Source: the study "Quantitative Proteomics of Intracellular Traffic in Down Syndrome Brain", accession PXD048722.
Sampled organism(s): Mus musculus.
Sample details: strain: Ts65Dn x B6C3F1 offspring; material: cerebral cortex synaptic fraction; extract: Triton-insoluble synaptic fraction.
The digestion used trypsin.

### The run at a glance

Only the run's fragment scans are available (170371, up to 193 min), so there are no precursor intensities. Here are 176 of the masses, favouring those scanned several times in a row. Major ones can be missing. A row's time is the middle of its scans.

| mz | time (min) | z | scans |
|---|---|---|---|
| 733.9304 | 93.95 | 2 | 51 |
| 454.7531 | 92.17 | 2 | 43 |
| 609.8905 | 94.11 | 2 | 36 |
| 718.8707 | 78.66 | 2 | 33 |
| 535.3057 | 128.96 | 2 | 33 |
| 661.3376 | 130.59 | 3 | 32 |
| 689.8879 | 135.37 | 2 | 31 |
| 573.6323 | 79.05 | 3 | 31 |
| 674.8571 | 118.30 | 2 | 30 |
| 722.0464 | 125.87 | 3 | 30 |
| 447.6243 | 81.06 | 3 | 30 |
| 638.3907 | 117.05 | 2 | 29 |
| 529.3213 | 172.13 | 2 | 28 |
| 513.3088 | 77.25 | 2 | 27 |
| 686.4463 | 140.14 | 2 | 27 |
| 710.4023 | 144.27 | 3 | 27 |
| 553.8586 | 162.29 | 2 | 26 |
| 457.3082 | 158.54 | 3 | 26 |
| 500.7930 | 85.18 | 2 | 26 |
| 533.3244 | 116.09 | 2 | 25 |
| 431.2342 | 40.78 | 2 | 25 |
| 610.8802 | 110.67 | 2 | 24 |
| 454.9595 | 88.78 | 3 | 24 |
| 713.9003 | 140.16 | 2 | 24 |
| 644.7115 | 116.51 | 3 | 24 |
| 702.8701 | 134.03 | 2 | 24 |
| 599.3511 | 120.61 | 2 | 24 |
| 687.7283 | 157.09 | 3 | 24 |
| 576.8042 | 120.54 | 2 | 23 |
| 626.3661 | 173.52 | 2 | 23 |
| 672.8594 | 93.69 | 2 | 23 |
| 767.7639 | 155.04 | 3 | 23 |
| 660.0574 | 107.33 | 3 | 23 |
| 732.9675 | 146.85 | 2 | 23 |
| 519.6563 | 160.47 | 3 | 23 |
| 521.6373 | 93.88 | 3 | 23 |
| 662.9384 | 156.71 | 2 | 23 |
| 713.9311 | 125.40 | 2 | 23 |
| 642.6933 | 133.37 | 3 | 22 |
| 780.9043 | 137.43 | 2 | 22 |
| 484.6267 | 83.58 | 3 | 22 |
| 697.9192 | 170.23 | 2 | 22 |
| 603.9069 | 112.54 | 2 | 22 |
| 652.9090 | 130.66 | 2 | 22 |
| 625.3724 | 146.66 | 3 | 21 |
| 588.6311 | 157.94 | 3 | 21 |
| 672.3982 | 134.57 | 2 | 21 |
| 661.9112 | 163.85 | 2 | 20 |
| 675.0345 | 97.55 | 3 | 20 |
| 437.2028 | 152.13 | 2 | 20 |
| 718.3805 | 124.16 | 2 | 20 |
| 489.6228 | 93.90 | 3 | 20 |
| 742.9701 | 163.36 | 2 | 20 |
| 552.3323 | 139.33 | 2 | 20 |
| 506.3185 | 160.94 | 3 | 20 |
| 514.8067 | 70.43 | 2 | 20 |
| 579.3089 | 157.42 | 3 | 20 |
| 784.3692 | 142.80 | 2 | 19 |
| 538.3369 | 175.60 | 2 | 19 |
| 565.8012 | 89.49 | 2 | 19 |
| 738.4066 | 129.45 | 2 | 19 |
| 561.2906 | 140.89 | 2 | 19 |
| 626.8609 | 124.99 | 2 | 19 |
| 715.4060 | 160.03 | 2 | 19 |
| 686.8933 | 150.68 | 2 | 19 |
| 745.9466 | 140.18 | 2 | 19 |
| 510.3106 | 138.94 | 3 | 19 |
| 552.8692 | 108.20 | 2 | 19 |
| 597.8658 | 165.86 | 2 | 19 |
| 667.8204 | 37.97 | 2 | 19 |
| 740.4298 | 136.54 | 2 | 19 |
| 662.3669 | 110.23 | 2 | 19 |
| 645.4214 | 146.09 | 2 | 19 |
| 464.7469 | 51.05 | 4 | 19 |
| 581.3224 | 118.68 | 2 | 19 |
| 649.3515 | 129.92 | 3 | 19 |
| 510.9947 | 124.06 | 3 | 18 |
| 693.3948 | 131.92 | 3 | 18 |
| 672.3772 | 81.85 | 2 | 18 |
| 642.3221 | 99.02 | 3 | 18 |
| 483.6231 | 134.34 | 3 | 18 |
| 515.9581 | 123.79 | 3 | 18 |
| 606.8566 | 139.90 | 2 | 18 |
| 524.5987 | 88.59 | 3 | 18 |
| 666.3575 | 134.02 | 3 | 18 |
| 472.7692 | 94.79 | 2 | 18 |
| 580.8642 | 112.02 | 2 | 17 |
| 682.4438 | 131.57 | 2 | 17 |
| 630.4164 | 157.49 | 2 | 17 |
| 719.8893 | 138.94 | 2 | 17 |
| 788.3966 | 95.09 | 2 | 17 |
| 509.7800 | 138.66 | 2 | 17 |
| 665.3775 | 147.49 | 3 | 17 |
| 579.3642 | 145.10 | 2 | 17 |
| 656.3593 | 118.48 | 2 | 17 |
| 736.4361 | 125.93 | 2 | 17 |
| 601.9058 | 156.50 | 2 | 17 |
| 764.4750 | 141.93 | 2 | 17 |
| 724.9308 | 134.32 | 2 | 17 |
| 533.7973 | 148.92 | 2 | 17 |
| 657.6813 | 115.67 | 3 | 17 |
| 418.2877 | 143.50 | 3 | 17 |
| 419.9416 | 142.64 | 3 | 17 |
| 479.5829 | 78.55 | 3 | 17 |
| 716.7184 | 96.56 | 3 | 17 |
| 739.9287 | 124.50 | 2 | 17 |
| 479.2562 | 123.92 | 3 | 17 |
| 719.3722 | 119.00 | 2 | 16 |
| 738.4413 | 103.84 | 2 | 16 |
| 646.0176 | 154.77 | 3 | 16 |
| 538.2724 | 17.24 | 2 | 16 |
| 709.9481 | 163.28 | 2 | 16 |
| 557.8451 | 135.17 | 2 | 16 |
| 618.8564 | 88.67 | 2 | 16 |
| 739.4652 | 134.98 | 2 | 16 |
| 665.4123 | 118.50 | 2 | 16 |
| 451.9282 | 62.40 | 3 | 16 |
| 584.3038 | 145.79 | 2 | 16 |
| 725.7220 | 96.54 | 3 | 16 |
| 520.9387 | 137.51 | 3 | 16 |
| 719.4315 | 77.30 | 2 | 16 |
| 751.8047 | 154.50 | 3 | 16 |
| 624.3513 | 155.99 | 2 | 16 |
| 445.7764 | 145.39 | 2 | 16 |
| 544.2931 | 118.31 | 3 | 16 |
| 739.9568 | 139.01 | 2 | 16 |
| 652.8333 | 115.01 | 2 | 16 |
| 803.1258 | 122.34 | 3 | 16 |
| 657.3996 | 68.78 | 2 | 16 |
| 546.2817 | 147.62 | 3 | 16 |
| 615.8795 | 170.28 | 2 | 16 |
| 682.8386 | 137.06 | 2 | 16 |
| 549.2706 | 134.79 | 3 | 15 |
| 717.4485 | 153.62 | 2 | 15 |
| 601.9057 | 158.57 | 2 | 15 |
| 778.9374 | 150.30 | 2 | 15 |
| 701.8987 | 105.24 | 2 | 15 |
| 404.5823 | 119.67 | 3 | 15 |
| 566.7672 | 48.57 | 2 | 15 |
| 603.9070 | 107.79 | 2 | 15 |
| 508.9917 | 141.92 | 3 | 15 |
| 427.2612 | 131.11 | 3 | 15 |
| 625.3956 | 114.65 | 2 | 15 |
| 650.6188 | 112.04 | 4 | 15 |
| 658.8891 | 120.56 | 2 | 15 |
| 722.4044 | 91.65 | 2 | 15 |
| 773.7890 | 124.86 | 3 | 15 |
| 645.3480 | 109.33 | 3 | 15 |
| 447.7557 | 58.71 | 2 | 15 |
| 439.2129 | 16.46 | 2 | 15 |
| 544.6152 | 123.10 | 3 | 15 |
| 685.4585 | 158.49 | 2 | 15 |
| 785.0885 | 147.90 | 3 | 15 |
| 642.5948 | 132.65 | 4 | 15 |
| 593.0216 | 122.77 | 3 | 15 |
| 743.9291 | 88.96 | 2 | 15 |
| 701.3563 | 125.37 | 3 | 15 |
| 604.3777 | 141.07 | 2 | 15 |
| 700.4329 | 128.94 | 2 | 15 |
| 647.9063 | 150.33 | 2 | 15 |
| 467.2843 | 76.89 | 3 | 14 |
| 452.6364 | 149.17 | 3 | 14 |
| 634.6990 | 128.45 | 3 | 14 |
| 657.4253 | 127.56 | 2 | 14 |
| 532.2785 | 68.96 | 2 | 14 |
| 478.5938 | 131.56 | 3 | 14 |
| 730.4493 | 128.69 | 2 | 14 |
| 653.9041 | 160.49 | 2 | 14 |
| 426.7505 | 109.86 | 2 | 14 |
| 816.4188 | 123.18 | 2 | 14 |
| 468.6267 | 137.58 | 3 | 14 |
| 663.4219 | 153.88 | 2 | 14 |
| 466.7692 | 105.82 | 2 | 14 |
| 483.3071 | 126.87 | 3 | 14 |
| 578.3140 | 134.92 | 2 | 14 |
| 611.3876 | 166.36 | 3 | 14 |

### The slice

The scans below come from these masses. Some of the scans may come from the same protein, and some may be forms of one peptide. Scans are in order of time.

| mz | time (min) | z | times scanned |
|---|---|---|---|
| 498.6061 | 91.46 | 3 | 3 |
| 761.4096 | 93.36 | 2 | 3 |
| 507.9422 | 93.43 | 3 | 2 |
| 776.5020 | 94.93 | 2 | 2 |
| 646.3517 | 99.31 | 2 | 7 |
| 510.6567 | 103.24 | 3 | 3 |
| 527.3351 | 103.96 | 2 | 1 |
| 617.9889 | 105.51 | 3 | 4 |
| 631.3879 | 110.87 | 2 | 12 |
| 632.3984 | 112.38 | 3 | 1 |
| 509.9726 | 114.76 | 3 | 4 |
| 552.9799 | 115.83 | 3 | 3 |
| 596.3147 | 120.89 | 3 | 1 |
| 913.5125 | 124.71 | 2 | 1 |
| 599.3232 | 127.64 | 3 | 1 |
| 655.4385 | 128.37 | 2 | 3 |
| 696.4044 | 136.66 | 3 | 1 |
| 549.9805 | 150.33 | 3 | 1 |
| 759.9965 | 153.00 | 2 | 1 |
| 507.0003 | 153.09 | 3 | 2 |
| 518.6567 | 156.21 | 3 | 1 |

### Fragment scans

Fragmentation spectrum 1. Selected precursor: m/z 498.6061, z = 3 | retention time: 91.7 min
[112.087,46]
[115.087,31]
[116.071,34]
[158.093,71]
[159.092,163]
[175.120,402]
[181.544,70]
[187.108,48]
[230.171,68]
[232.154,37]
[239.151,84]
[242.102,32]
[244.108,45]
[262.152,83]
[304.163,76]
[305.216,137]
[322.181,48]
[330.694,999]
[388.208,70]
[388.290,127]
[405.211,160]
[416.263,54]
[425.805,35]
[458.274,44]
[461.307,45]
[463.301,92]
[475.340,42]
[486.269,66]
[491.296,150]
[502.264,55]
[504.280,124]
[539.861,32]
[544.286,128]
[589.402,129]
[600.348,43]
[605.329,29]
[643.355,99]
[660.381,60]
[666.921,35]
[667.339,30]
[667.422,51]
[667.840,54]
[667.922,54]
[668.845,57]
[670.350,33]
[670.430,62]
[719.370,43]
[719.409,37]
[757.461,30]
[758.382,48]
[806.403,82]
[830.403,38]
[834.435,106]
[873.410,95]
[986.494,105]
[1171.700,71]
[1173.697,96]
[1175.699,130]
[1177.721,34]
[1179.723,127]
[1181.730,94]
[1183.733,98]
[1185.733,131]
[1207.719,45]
Ranked matches:
- (tmtpro)-WIDDVRTER (0.99)
Identified fragments: 175.120 [y1]; 304.163 [y2]; 405.211 [y3]; 660.381 [y5]; 330.694 [y5^2+]; 388.208 [y6^2+]; 502.264 [y8^2+]; 491.296 [b1]; 719.409 [b3]; 834.435 [b4]; 158.093 [y1-NH3]; 544.286 [y4-NH3]; 643.355 [y5-NH3]; 322.181 [y5-NH3^2+]; 758.382 [y6-NH3]; 873.410 [y7-NH3]; 986.494 [y8-NH3]; 463.301 [a1]; 486.269 [int(VRTE)]; 112.087 [immonium R-NH3]; 159.092 [immonium W]; 305.216 [whole tag]

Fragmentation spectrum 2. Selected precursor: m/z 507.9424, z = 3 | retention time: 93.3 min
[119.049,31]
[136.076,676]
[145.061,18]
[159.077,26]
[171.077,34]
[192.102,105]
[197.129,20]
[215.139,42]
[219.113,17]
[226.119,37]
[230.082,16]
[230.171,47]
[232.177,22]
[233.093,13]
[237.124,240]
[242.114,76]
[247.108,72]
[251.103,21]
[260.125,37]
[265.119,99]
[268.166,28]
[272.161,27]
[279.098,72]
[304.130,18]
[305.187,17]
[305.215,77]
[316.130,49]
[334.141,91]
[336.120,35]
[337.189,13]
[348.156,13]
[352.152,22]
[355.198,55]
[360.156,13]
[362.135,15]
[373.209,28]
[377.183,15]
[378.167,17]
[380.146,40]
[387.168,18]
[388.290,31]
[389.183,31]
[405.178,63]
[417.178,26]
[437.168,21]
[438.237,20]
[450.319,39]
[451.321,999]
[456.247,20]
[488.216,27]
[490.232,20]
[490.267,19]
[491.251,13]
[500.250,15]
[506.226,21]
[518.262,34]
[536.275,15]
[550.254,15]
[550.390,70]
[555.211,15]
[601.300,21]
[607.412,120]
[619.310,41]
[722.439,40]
Ranked matches:
- YTSALTYDGVK(tmtpro) (0.99)
Identified fragments: 451.321 [y1]; 550.390 [y2]; 607.412 [y3]; 722.439 [y4]; 265.119 [b2]; 352.152 [b3]; 536.275 [b5]; 247.108 [b2-H2O]; 334.141 [b3-H2O]; 405.178 [b4-H2O]; 518.262 [b5-H2O]; 619.310 [b6-H2O]; 237.124 [a2]; 159.077 [int(SA)]; 197.129 [int(LT-H2O)]; 215.139 [int(LT)]; 242.114 [int(TSA-H2O)]; 251.103 [int(YD-CO)]; 260.125 [int(TSA)]; 272.161 [int(SAL)]; 279.098 [int(YD)]; 336.120 [int(YDG)]; 362.135 [int(TYD-H2O)]; 373.209 [int(TSAL)]; 380.146 [int(TYD)]; 437.168 [int(TYDG)]; 136.076 [immonium Y]; 305.215 [whole tag]

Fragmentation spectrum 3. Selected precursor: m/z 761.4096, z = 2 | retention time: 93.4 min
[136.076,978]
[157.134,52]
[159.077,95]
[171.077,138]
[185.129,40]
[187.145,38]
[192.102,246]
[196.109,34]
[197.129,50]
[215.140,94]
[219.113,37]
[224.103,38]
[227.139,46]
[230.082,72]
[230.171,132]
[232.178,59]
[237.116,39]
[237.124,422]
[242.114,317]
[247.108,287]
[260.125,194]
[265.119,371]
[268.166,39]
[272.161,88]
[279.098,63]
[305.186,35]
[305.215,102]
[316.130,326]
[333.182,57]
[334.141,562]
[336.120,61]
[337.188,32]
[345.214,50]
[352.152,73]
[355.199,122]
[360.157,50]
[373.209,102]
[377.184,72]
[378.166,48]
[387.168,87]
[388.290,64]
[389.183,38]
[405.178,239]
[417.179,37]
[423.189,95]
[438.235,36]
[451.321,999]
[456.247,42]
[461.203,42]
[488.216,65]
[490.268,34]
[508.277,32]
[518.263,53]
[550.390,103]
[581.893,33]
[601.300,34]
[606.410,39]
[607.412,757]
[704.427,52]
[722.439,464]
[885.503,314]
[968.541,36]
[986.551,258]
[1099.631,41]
Same neutral mass as scan 2, in a different charge state and at about the same time. The peaks in common include that scan's b2, b3, y1, y2, y3 and y4.
Ranked matches:
- YTSALTYDGVK(tmtpro) (0.99)
Identified fragments: 451.321 [y1]; 550.390 [y2]; 607.412 [y3]; 722.439 [y4]; 885.503 [y5]; 986.551 [y6]; 1099.631 [y7]; 265.119 [b2]; 352.152 [b3]; 423.189 [b4]; 704.427 [y4-H2O]; 968.541 [y6-H2O]; 247.108 [b2-H2O]; 334.141 [b3-H2O]; 405.178 [b4-H2O]; 518.263 [b5-H2O]; 237.124 [a2]; 157.134 [int(AL-CO)]; 159.077 [int(SA)]; 185.129 [int(AL)]; 187.145 [int(LT-CO)]; 197.129 [int(LT-H2O)]; 215.140 [int(LT)]; 242.114 [int(TSA-H2O)]; 260.125 [int(TSA)]; 272.161 [int(SAL)]; 279.098 [int(YD)]; 336.120 [int(YDG)]; 373.209 [int(TSAL)]; 136.076 [immonium Y]; 305.215 [whole tag]

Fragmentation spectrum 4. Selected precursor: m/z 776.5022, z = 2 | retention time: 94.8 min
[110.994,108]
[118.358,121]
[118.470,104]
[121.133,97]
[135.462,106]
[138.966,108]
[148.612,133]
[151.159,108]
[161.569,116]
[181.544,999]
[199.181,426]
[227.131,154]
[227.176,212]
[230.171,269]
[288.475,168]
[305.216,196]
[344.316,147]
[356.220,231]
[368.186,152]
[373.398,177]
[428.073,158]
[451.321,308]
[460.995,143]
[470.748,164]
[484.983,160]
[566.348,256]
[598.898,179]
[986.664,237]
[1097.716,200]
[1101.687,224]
Ranked matches:
- (tmtpro)-TALLIAVDK(tmtpro) (0.90)
Identified fragments: 451.321 [y1]; 566.348 [y2]; 986.664 [b7]; 1101.687 [b8]; 305.216 [whole tag]

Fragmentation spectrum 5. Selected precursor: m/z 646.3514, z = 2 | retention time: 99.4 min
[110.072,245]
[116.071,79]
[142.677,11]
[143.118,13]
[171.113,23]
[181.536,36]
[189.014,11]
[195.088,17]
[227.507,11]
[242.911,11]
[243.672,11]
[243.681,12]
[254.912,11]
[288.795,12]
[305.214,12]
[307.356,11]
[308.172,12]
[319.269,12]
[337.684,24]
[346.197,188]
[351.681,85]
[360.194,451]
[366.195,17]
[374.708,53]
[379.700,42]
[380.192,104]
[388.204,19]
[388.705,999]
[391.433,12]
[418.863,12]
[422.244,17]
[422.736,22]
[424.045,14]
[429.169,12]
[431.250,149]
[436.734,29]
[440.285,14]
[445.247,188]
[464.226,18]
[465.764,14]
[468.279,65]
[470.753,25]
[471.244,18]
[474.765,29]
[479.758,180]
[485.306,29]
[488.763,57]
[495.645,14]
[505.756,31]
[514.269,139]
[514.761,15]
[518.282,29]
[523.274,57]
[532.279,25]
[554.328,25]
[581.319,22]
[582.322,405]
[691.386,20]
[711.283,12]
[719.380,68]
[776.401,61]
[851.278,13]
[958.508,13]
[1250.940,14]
Ranked matches:
- (tmtpro)-YNHGLSSLP (0.99)
Identified fragments: 116.071 [y1]; 468.279 [b1]; 582.322 [b2]; 719.380 [b3]; 776.401 [b4]; 388.705 [b4^2+]; 445.247 [b5^2+]; 488.763 [b6^2+]; 532.279 [b7^2+]; 379.700 [b4-H2O^2+]; 380.192 [b4-NH3^2+]; 436.734 [b5-NH3^2+]; 958.508 [b6-H2O]; 479.758 [b6-H2O^2+]; 523.274 [b7-H2O^2+]; 440.285 [a1]; 554.328 [a2]; 691.386 [a3]; 143.118 [int(GL-CO)]; 171.113 [int(GL)]; 195.088 [int(HG)]; 308.172 [int(HGL)]; 110.072 [immonium H]; 305.214 [whole tag]

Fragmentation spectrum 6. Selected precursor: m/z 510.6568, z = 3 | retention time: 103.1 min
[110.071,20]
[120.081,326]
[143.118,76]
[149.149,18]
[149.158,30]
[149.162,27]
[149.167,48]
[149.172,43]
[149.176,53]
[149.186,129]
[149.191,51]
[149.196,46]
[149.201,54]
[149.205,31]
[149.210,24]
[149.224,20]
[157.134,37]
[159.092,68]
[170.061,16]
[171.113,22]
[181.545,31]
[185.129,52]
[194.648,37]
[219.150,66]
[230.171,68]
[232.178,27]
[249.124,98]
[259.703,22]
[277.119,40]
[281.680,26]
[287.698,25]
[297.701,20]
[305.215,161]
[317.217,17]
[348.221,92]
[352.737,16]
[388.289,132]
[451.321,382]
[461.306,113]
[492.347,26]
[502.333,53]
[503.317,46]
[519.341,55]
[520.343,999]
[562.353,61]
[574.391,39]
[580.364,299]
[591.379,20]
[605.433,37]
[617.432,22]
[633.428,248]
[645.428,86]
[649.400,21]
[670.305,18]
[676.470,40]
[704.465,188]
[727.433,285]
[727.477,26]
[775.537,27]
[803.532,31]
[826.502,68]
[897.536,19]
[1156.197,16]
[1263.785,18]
Ranked matches:
- SK(tmtpro)IAVFEK(tmtpro) (0.99)
Identified fragments: 451.321 [y1]; 580.364 [y2]; 727.433 [y3]; 826.502 [y4]; 897.536 [y5]; 520.343 [b2]; 633.428 [b3]; 317.217 [b3^2+]; 704.465 [b4]; 352.737 [b4^2+]; 803.532 [b5]; 562.353 [y2-H2O]; 281.680 [y2-H2O^2+]; 502.333 [b2-H2O]; 503.317 [b2-NH3]; 492.347 [a2]; 605.433 [a3]; 676.470 [a4]; 775.537 [a5]; 143.118 [int(AV-CO)]; 157.134 [int(IA-CO)]; 171.113 [int(AV)]; 185.129 [int(IA)]; 249.124 [int(FE-CO)]; 277.119 [int(FE)]; 617.432 [int(K(tmtpro)IA)]; 120.081 [immonium F]; 305.215 [whole tag]

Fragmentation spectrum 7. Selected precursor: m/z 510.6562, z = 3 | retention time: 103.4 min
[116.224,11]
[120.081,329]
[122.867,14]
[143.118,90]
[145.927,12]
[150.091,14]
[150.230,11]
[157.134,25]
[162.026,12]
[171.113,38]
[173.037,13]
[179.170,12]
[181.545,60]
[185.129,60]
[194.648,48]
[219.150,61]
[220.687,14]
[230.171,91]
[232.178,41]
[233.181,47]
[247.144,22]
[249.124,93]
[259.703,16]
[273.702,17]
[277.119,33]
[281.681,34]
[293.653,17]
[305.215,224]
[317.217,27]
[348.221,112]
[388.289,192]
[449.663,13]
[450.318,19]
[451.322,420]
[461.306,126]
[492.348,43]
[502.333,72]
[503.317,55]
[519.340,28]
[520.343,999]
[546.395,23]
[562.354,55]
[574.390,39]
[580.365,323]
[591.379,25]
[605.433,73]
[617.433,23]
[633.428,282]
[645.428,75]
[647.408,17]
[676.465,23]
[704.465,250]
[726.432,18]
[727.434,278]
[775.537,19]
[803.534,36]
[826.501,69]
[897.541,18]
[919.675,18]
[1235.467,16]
The same precursor as scan 6 and at about the same time. Shared peaks include that scan's b3^2+, b4, b5, y1, y2, y3, y4 and y5.
Ranked matches:
- SK(tmtpro)IAVFEK(tmtpro) (0.99)
Identified fragments: 451.322 [y1]; 580.365 [y2]; 727.434 [y3]; 826.501 [y4]; 897.541 [y5]; 520.343 [b2]; 633.428 [b3]; 317.217 [b3^2+]; 704.465 [b4]; 803.534 [b5]; 562.354 [y2-H2O]; 281.681 [y2-H2O^2+]; 502.333 [b2-H2O]; 503.317 [b2-NH3]; 492.348 [a2]; 605.433 [a3]; 775.537 [a5]; 143.118 [int(AV-CO)]; 157.134 [int(IA-CO)]; 171.113 [int(AV)]; 185.129 [int(IA)]; 219.150 [int(VF-CO)]; 247.144 [int(VF)]; 249.124 [int(FE-CO)]; 277.119 [int(FE)]; 546.395 [int(K(tmtpro)I)]; 617.433 [int(K(tmtpro)IA)]; 120.081 [immonium F]; 305.215 [whole tag]

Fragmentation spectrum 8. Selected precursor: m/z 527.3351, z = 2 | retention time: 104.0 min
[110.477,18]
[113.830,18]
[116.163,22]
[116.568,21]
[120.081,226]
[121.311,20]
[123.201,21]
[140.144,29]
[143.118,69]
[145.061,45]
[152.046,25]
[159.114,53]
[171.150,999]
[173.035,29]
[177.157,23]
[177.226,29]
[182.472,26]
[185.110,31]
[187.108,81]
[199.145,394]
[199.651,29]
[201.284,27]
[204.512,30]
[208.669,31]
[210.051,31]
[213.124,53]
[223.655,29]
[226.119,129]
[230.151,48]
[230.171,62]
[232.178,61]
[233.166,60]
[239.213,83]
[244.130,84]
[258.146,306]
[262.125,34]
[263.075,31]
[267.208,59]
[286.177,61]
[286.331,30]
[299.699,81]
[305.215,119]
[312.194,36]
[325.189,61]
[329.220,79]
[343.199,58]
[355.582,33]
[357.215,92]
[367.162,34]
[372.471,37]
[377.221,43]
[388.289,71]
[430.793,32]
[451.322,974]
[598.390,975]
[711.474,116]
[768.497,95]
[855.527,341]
Ranked matches:
- VVSGLFK(tmtpro) (0.95)
Identified fragments: 451.322 [y1]; 598.390 [y2]; 711.474 [y3]; 768.497 [y4]; 855.527 [y5]; 199.145 [b2]; 286.177 [b3]; 343.199 [b4]; 325.189 [b4-H2O]; 171.150 [a2]; 145.061 [int(SG)]; 159.114 [int(VS-CO)]; 187.108 [int(VS)]; 226.119 [int(VSG-H2O)]; 244.130 [int(VSG)]; 258.146 [int(SGL)]; 357.215 [int(VSGL)]; 120.081 [immonium F]; 305.215 [whole tag]

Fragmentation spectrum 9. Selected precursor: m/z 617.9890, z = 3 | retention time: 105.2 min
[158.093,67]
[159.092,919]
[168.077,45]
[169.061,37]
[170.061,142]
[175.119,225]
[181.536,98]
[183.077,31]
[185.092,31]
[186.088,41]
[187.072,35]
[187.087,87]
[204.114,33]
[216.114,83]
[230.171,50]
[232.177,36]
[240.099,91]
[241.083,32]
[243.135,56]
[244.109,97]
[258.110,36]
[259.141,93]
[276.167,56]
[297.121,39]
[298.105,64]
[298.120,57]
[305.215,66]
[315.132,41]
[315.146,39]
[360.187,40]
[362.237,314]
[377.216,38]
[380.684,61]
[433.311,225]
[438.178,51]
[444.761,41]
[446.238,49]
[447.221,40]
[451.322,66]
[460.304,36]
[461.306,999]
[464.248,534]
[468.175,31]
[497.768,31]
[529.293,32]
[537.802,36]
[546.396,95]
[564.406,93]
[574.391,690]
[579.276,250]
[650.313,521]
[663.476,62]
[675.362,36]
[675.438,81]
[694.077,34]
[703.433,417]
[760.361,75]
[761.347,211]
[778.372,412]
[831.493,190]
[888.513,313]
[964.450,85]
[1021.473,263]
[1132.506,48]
Ranked matches:
- (tmtpro)-GVLEQGWQADSTTR (0.99)
Identified fragments: 175.119 [y1]; 276.167 [y2]; 377.216 [y3]; 464.248 [y4]; 579.276 [y5]; 650.313 [y6]; 778.372 [y7]; 964.450 [y8]; 1021.473 [y9]; 362.237 [b1]; 461.306 [b2]; 574.391 [b3]; 703.433 [b4]; 831.493 [b5]; 888.513 [b6]; 158.093 [y1-NH3]; 259.141 [y2-NH3]; 360.187 [y3-NH3]; 446.238 [y4-H2O]; 447.221 [y4-NH3]; 760.361 [y7-H2O]; 761.347 [y7-NH3]; 380.684 [y7-H2O^2+]; 1132.506 [y10-NH3]; 433.311 [a2]; 546.396 [a3]; 675.438 [a4]; 186.088 [int(QG)]; 187.072 [int(AD)]; 216.114 [int(GW-CO)]; 240.099 [int(EQ-H2O)]; 243.135 [int(LE)]; 244.109 [int(GW)]; 258.110 [int(EQ)]; 297.121 [int(EQG-H2O)]; 315.132 [int(EQG)]; 315.146 [int(WQ)]; 159.092 [immonium W]; 305.215 [whole tag]

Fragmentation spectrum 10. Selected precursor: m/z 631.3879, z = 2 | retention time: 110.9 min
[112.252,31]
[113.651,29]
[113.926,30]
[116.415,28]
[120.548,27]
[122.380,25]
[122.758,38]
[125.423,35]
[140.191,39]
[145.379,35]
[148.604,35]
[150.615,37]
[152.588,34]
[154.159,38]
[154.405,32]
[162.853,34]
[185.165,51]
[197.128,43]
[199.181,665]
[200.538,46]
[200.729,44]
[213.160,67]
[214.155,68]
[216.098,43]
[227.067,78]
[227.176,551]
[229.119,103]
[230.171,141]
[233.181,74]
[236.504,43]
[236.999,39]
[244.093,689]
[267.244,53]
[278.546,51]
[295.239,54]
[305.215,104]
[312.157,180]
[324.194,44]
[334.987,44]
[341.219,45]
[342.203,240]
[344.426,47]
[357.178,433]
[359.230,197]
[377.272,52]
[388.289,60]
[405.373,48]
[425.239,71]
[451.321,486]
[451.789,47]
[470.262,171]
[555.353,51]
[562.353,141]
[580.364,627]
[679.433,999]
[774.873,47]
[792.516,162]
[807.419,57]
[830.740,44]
Ranked matches:
- LLDQIVEK(tmtpro) (0.99)
Identified fragments: 451.321 [y1]; 580.364 [y2]; 679.433 [y3]; 792.516 [y4]; 227.176 [b2]; 342.203 [b3]; 470.262 [b4]; 562.353 [y2-H2O]; 451.789 [y5-H2O^2+]; 324.194 [b3-H2O]; 199.181 [a2]; 185.165 [int(IV-CO)]; 213.160 [int(IV)]; 216.098 [int(DQ-CO)]; 229.119 [int(LD)]; 244.093 [int(DQ)]; 341.219 [int(QIV)]; 357.178 [int(LDQ)]; 305.215 [whole tag]

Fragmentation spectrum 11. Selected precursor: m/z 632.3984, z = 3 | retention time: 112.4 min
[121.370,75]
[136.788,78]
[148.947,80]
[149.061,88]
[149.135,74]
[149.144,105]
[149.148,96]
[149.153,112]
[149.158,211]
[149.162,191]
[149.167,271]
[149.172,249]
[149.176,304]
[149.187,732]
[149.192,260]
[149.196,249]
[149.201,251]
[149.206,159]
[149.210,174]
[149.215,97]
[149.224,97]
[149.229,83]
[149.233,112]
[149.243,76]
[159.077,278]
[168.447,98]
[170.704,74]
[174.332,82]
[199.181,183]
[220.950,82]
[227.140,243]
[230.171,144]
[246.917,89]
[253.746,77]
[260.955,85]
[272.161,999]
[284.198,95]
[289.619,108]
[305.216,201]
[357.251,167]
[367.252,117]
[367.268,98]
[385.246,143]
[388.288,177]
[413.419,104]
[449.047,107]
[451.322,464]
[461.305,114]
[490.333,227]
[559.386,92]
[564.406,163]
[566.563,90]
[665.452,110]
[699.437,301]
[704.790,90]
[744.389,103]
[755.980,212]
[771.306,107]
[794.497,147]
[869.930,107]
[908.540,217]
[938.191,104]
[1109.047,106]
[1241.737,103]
Ranked matches:
- TGLIIGK(tmtpro)GGETIK(tmtpro) (0.99)
Identified fragments: 451.322 [y1]; 564.406 [y2]; 665.452 [y3]; 794.497 [y4]; 908.540 [y6]; 699.437 [y8^2+]; 755.980 [y9^2+]; 159.077 [b2]; 272.161 [b3]; 385.246 [b4]; 357.251 [a4]; 284.198 [int(GLI)]; 305.216 [whole tag]

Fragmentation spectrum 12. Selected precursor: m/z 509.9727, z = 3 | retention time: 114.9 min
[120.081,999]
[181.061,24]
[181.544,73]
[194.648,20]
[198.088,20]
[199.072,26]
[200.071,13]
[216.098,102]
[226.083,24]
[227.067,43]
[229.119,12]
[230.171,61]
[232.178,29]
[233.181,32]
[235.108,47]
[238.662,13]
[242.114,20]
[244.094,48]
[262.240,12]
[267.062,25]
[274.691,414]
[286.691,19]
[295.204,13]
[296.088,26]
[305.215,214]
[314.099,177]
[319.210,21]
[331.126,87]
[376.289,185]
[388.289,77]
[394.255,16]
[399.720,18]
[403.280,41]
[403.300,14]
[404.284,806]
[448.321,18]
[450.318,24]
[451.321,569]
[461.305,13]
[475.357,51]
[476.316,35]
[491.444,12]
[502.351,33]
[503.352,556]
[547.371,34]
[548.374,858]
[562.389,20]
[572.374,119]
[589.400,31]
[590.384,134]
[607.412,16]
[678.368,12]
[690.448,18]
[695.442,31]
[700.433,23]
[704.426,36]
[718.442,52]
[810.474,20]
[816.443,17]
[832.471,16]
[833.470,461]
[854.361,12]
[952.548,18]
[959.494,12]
Ranked matches:
- (tmtpro)-VVSQDFPK(tmtpro) (0.99)
Identified fragments: 451.321 [y1]; 548.374 [y2]; 274.691 [y2^2+]; 695.442 [y3]; 810.474 [y4]; 404.284 [b1]; 503.352 [b2]; 590.384 [b3]; 718.442 [b4]; 833.470 [b5]; 572.374 [b3-H2O]; 700.433 [b4-H2O]; 816.443 [b5-NH3]; 376.289 [a1]; 475.357 [a2]; 562.389 [a3]; 690.448 [a4]; 198.088 [int(SQ-H2O)]; 216.098 [int(SQ)]; 244.094 [int(QD)]; 331.126 [int(SQD)]; 120.081 [immonium F]; 305.215 [whole tag]

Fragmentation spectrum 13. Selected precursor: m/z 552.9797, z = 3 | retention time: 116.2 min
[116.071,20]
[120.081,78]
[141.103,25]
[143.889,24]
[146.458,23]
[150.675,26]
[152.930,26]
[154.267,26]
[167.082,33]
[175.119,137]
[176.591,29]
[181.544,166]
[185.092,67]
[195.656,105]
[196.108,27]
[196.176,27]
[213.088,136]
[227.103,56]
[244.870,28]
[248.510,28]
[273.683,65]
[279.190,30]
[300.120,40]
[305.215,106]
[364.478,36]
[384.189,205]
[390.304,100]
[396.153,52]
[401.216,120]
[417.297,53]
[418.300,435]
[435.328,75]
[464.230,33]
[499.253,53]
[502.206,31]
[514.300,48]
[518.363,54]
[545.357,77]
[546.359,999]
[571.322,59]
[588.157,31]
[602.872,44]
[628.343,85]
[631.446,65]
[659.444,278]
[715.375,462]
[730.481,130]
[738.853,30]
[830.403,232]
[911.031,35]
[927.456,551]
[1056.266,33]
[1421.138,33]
Ranked matches:
- (tmtpro)-IQIAPDSGGLPER (0.99)
Identified fragments: 175.119 [y1]; 401.216 [y3]; 514.300 [y4]; 571.322 [y5]; 628.343 [y6]; 715.375 [y7]; 830.403 [y8]; 927.456 [y9]; 464.230 [y9^2+]; 418.300 [b1]; 546.359 [b2]; 659.444 [b3]; 730.481 [b4]; 384.189 [y3-NH3]; 390.304 [a1]; 518.363 [a2]; 631.446 [a3]; 185.092 [int(PD-CO)]; 213.088 [int(PD)]; 227.103 [int(PE)]; 300.120 [int(PDS)]; 305.215 [whole tag]

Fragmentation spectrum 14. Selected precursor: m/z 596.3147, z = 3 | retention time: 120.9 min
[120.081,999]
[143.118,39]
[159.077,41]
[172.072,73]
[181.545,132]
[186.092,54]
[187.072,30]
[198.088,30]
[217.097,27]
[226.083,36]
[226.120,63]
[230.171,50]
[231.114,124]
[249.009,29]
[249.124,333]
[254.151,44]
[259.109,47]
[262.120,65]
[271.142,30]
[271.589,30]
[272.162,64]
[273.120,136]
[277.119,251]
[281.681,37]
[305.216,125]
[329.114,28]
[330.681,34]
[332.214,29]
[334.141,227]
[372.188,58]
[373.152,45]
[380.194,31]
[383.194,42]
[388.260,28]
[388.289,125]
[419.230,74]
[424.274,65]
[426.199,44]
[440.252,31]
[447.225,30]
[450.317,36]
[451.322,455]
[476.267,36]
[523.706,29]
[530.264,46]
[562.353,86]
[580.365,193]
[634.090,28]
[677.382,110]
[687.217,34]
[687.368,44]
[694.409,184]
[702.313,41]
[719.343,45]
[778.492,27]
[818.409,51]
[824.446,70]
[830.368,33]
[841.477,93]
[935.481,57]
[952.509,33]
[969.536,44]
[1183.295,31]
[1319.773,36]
Ranked matches:
- FEGLTGNVQFNEK(tmtpro) (0.99)
Identified fragments: 451.322 [y1]; 580.365 [y2]; 694.409 [y3]; 841.477 [y4]; 969.536 [y5]; 277.119 [b2]; 334.141 [b3]; 447.225 [b4]; 719.343 [b7]; 818.409 [b8]; 562.353 [y2-H2O]; 281.681 [y2-H2O^2+]; 677.382 [y3-NH3]; 824.446 [y4-NH3]; 952.509 [y5-NH3]; 476.267 [y5-H2O^2+]; 259.109 [b2-H2O]; 530.264 [b5-H2O]; 702.313 [b7-NH3]; 249.124 [a2]; 419.230 [a4]; 159.077 [int(TG)]; 172.072 [int(GN)]; 187.072 [int(EG)]; 254.151 [int(GLT-H2O)]; 262.120 [int(FN)]; 271.142 [int(GNV)]; 272.162 [int(GLT)]; 273.120 [int(TGN)]; 372.188 [int(TGNV)]; 120.081 [immonium F]; 305.216 [whole tag]

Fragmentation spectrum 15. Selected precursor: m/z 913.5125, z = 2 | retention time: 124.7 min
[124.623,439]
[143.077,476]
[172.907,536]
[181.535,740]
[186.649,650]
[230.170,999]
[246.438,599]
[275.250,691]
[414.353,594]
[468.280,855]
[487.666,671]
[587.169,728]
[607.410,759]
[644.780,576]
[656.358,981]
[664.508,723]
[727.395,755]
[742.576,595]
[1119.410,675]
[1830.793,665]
Compared with scan 3, this peptide measures about 304.21 Da heavier. Recurring here: that scan's y3. Moved by the same mass: that scan's b3 to 656.358, b4 to 727.395.
Ranked matches:
- (tmtpro)-YTSALTYDGVK(tmtpro) (0.90)
Identified fragments: 607.410 [y3]; 468.280 [b1]; 656.358 [b3]; 727.395 [b4]

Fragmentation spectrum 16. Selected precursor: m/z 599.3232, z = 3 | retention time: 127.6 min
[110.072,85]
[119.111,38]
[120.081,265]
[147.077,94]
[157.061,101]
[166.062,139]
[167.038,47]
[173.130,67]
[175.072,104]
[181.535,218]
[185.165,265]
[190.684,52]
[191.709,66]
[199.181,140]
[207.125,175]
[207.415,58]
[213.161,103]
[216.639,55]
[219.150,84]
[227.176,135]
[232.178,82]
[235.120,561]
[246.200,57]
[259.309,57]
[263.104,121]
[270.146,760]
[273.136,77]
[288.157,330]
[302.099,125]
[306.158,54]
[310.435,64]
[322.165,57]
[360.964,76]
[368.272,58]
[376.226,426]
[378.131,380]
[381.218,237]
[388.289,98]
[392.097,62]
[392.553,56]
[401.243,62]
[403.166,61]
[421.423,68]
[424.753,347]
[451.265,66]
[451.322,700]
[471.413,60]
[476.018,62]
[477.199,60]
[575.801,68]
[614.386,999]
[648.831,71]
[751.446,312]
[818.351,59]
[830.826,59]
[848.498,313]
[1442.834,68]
Ranked matches:
- SSILVFDDAPHYK(tmtpro) (0.99)
Identified fragments: 451.322 [y1]; 614.386 [y2]; 751.446 [y3]; 376.226 [y3^2+]; 848.498 [y4]; 424.753 [y4^2+]; 648.831 [y8^2+]; 175.072 [b2]; 288.157 [b3]; 401.243 [b4]; 157.061 [b2-H2O]; 270.146 [b3-H2O]; 147.077 [a2]; 185.165 [int(LV-CO)]; 199.181 [int(IL-CO)]; 207.125 [int(PH-CO)]; 213.161 [int(LV)]; 227.176 [int(IL)]; 235.120 [int(PH)]; 263.104 [int(FD)]; 302.099 [int(DDA)]; 306.158 [int(APH)]; 378.131 [int(FDD)]; 477.199 [int(VFDD)]; 110.072 [immonium H]; 120.081 [immonium F]

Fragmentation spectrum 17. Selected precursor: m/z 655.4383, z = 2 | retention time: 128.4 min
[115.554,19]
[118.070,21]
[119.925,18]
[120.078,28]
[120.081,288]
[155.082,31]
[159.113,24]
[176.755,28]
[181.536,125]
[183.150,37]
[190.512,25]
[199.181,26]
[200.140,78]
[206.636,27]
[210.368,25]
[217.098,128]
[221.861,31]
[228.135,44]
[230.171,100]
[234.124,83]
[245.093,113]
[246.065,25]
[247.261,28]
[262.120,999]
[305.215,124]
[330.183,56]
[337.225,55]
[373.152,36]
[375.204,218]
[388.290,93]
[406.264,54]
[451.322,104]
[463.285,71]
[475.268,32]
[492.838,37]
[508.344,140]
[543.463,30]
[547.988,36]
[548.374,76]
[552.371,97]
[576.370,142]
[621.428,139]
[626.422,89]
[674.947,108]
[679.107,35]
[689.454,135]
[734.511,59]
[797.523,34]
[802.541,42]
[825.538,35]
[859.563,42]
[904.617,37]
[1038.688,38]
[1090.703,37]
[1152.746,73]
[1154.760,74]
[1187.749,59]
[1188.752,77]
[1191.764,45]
Ranked matches:
- (tmtpro)-TGLIIGK(tmtpro) (0.85)
- (tmtpro)-TGLLLGK(tmtpro) (0.15)
I/L variants: identical fragment masses.
Identified fragments, assuming the first: 451.322 [y1]; 508.344 [y2]; 621.428 [y3]; 734.511 [y4]; 904.617 [y6]; 406.264 [b1]; 463.285 [b2]; 576.370 [b3]; 689.454 [b4]; 802.541 [b5]; 859.563 [b6]; 548.374 [a3]; 305.215 [whole tag]

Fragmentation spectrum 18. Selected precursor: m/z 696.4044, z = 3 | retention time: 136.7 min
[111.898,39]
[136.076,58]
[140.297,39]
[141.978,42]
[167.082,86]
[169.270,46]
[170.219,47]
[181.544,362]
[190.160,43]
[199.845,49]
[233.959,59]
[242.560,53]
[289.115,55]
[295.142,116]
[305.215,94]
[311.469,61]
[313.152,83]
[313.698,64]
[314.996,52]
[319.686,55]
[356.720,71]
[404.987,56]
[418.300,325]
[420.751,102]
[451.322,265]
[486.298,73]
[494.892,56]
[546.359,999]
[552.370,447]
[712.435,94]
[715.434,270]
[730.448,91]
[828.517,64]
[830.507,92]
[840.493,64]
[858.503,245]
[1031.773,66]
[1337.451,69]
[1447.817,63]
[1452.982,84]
Ranked matches:
- (tmtpro)-LQPSQLSSNLYTK(tmtpro) (0.99)
Identified fragments: 451.322 [y1]; 552.370 [y2]; 715.434 [y3]; 828.517 [y4]; 418.300 [b1]; 546.359 [b2]; 730.448 [b4]; 858.503 [b5]; 712.435 [b4-H2O]; 840.493 [b5-H2O]; 830.507 [a5]; 289.115 [int(SSN)]; 295.142 [int(QPS-H2O)]; 313.152 [int(QPS)]; 136.076 [immonium Y]; 305.215 [whole tag]

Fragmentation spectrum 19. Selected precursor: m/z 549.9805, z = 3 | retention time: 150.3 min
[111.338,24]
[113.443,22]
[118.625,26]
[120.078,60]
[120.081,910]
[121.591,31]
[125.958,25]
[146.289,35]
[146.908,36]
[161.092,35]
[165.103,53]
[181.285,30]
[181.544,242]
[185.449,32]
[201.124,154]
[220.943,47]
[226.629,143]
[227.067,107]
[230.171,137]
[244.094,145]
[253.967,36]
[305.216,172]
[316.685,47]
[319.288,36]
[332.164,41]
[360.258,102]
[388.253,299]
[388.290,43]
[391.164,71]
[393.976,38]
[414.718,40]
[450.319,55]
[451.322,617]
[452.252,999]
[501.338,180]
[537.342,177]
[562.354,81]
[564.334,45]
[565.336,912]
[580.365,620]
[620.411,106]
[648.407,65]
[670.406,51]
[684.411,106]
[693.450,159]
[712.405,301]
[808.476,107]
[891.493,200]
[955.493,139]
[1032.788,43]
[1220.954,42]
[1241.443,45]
Ranked matches:
- (tmtpro)-M(ox)LFQDLEK(tmtpro) (0.99)
Identified fragments: 451.322 [y1]; 580.365 [y2]; 693.450 [y3]; 808.476 [y4]; 452.252 [b1]; 565.336 [b2]; 712.405 [b3]; 955.493 [b5]; 562.354 [y2-H2O]; 501.338 [b2-CH4SO]; 648.407 [b3-CH4SO]; 891.493 [b5-CH4SO]; 537.342 [a2]; 684.411 [a3]; 244.094 [int(QD)]; 391.164 [int(FQD)]; 120.081 [immonium F]; 305.216 [whole tag]

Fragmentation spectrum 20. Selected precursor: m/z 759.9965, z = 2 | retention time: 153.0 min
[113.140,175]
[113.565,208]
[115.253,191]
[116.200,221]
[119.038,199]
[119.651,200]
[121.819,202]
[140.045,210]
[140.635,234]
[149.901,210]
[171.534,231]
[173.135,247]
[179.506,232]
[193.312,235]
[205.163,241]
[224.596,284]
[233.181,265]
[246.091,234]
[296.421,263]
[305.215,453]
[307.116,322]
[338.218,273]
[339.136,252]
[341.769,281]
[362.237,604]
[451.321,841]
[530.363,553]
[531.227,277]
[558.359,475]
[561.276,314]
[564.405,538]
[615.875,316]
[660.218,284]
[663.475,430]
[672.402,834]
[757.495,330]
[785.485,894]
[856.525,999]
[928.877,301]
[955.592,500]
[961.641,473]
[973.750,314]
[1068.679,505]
Ranked matches:
- (tmtpro)-GPVNLAVLK(tmtpro) (0.99)
Identified fragments: 451.321 [y1]; 564.405 [y2]; 663.475 [y3]; 961.641 [y6]; 362.237 [b1]; 558.359 [b3]; 672.402 [b4]; 785.485 [b5]; 856.525 [b6]; 955.592 [b7]; 1068.679 [b8]; 530.363 [a3]; 757.495 [a5]; 305.215 [whole tag]

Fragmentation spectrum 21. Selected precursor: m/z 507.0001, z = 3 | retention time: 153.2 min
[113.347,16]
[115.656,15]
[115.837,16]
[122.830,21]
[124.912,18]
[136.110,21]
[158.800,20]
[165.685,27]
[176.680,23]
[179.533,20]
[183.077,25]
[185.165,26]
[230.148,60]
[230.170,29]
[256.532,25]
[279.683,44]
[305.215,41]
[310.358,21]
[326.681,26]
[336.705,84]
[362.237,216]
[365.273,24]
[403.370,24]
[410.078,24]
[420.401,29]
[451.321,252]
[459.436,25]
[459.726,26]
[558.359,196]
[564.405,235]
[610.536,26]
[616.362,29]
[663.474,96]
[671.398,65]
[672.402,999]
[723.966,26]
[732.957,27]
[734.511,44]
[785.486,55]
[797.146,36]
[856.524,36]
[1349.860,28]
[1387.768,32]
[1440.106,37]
The same neutral mass as scan 20, at another charge and at about the same time. Shared peaks include that scan's b1, b3, b4, b5, b6, y1, y2 and y3.
Ranked matches:
- (tmtpro)-GPVNLAVLK(tmtpro) (0.99)
Identified fragments: 451.321 [y1]; 564.405 [y2]; 663.474 [y3]; 734.511 [y4]; 362.237 [b1]; 558.359 [b3]; 672.402 [b4]; 785.486 [b5]; 856.524 [b6]; 305.215 [whole tag]

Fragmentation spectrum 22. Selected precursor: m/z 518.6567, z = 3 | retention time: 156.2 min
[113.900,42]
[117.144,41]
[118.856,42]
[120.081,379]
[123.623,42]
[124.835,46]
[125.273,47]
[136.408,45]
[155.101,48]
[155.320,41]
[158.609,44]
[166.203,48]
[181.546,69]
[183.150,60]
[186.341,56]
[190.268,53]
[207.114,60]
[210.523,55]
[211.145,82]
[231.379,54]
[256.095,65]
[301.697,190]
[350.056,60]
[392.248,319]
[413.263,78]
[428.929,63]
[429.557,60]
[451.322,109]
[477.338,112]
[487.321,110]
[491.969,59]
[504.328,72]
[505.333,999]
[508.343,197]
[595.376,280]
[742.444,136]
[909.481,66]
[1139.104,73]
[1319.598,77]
Ranked matches:
- (tmtpro)-SIPPLFSGK(tmtpro) (0.99)
Identified fragments: 451.322 [y1]; 508.343 [y2]; 595.376 [y3]; 742.444 [y4]; 392.248 [b1]; 505.333 [b2]; 487.321 [b2-H2O]; 477.338 [a2]; 183.150 [int(IP-CO)]; 211.145 [int(IP)]; 120.081 [immonium F]

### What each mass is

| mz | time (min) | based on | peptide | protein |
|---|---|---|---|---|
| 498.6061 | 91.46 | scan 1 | (tmtpro)-WIDDVRTER | Rab6b (or a close relative) |
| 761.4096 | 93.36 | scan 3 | YTSALTYDGVK(tmtpro) | Gria1 |
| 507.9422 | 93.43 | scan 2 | YTSALTYDGVK(tmtpro) | Gria1 |
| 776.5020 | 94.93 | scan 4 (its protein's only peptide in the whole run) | (tmtpro)-TALLIAVDK(tmtpro) | Rnasel (rests on one peptide) |
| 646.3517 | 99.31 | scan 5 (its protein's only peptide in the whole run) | (tmtpro)-YNHGLSSLP | Chchd10 (rests on one peptide) |
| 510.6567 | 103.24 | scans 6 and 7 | SK(tmtpro)IAVFEK(tmtpro) | Gria1 |
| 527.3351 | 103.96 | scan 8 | VVSGLFK(tmtpro) | Sacs |
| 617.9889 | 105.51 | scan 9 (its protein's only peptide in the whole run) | (tmtpro)-GVLEQGWQADSTTR | Cops8 (rests on one peptide) |
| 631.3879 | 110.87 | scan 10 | LLDQIVEK(tmtpro) | Fubp1 |
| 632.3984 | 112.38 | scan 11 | TGLIIGK(tmtpro)GGETIK(tmtpro) | Fubp1 |
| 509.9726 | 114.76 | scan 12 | (tmtpro)-VVSQDFPK(tmtpro) | Gria1 |
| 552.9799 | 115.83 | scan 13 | (tmtpro)-IQIAPDSGGLPER | Fubp1 |
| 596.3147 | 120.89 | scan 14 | FEGLTGNVQFNEK(tmtpro) | Gria1 |
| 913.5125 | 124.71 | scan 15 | (tmtpro)-YTSALTYDGVK(tmtpro) | Gria1 |
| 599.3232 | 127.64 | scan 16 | SSILVFDDAPHYK(tmtpro) | Sacs |
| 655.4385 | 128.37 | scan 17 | (tmtpro)-TGLIIGK(tmtpro) | Fubp1 (or a close relative) |
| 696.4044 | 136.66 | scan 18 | (tmtpro)-LQPSQLSSNLYTK(tmtpro) | Sacs |
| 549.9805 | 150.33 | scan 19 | (tmtpro)-M(ox)LFQDLEK(tmtpro) | Gria1 |
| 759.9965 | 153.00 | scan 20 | (tmtpro)-GPVNLAVLK(tmtpro) | Gria1 |
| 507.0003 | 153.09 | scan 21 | (tmtpro)-GPVNLAVLK(tmtpro) | Gria1 |
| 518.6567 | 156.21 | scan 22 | (tmtpro)-SIPPLFSGK(tmtpro) | Sacs |

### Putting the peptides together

- Scans 2, 3, 6, 7, 12, 14, 15, 19, 20 and 21: 6 peptides of Glutamate receptor 1 (Gria1, P23818). These scans cover residues 187-194, 288-298, 346-358, 676-683, 758-766 and 879-886 of its 907 residues.
- Scans 8, 16, 18 and 22: 4 peptides of Sacsin (Sacs, Q9JLC8). These scans cover residues 277-289, 3882-3888, 3921-3933 and 4277-4285 of its 4582 residues.
- Scans 10, 11, 13 and 17: 4 peptides of Far upstream element-binding protein 1 (Fubp1, Q91WJ8). These scans cover residues 130-142, 159-166 and 384-396 of its 651 residues. 1 of the peptides could also come from a close relative.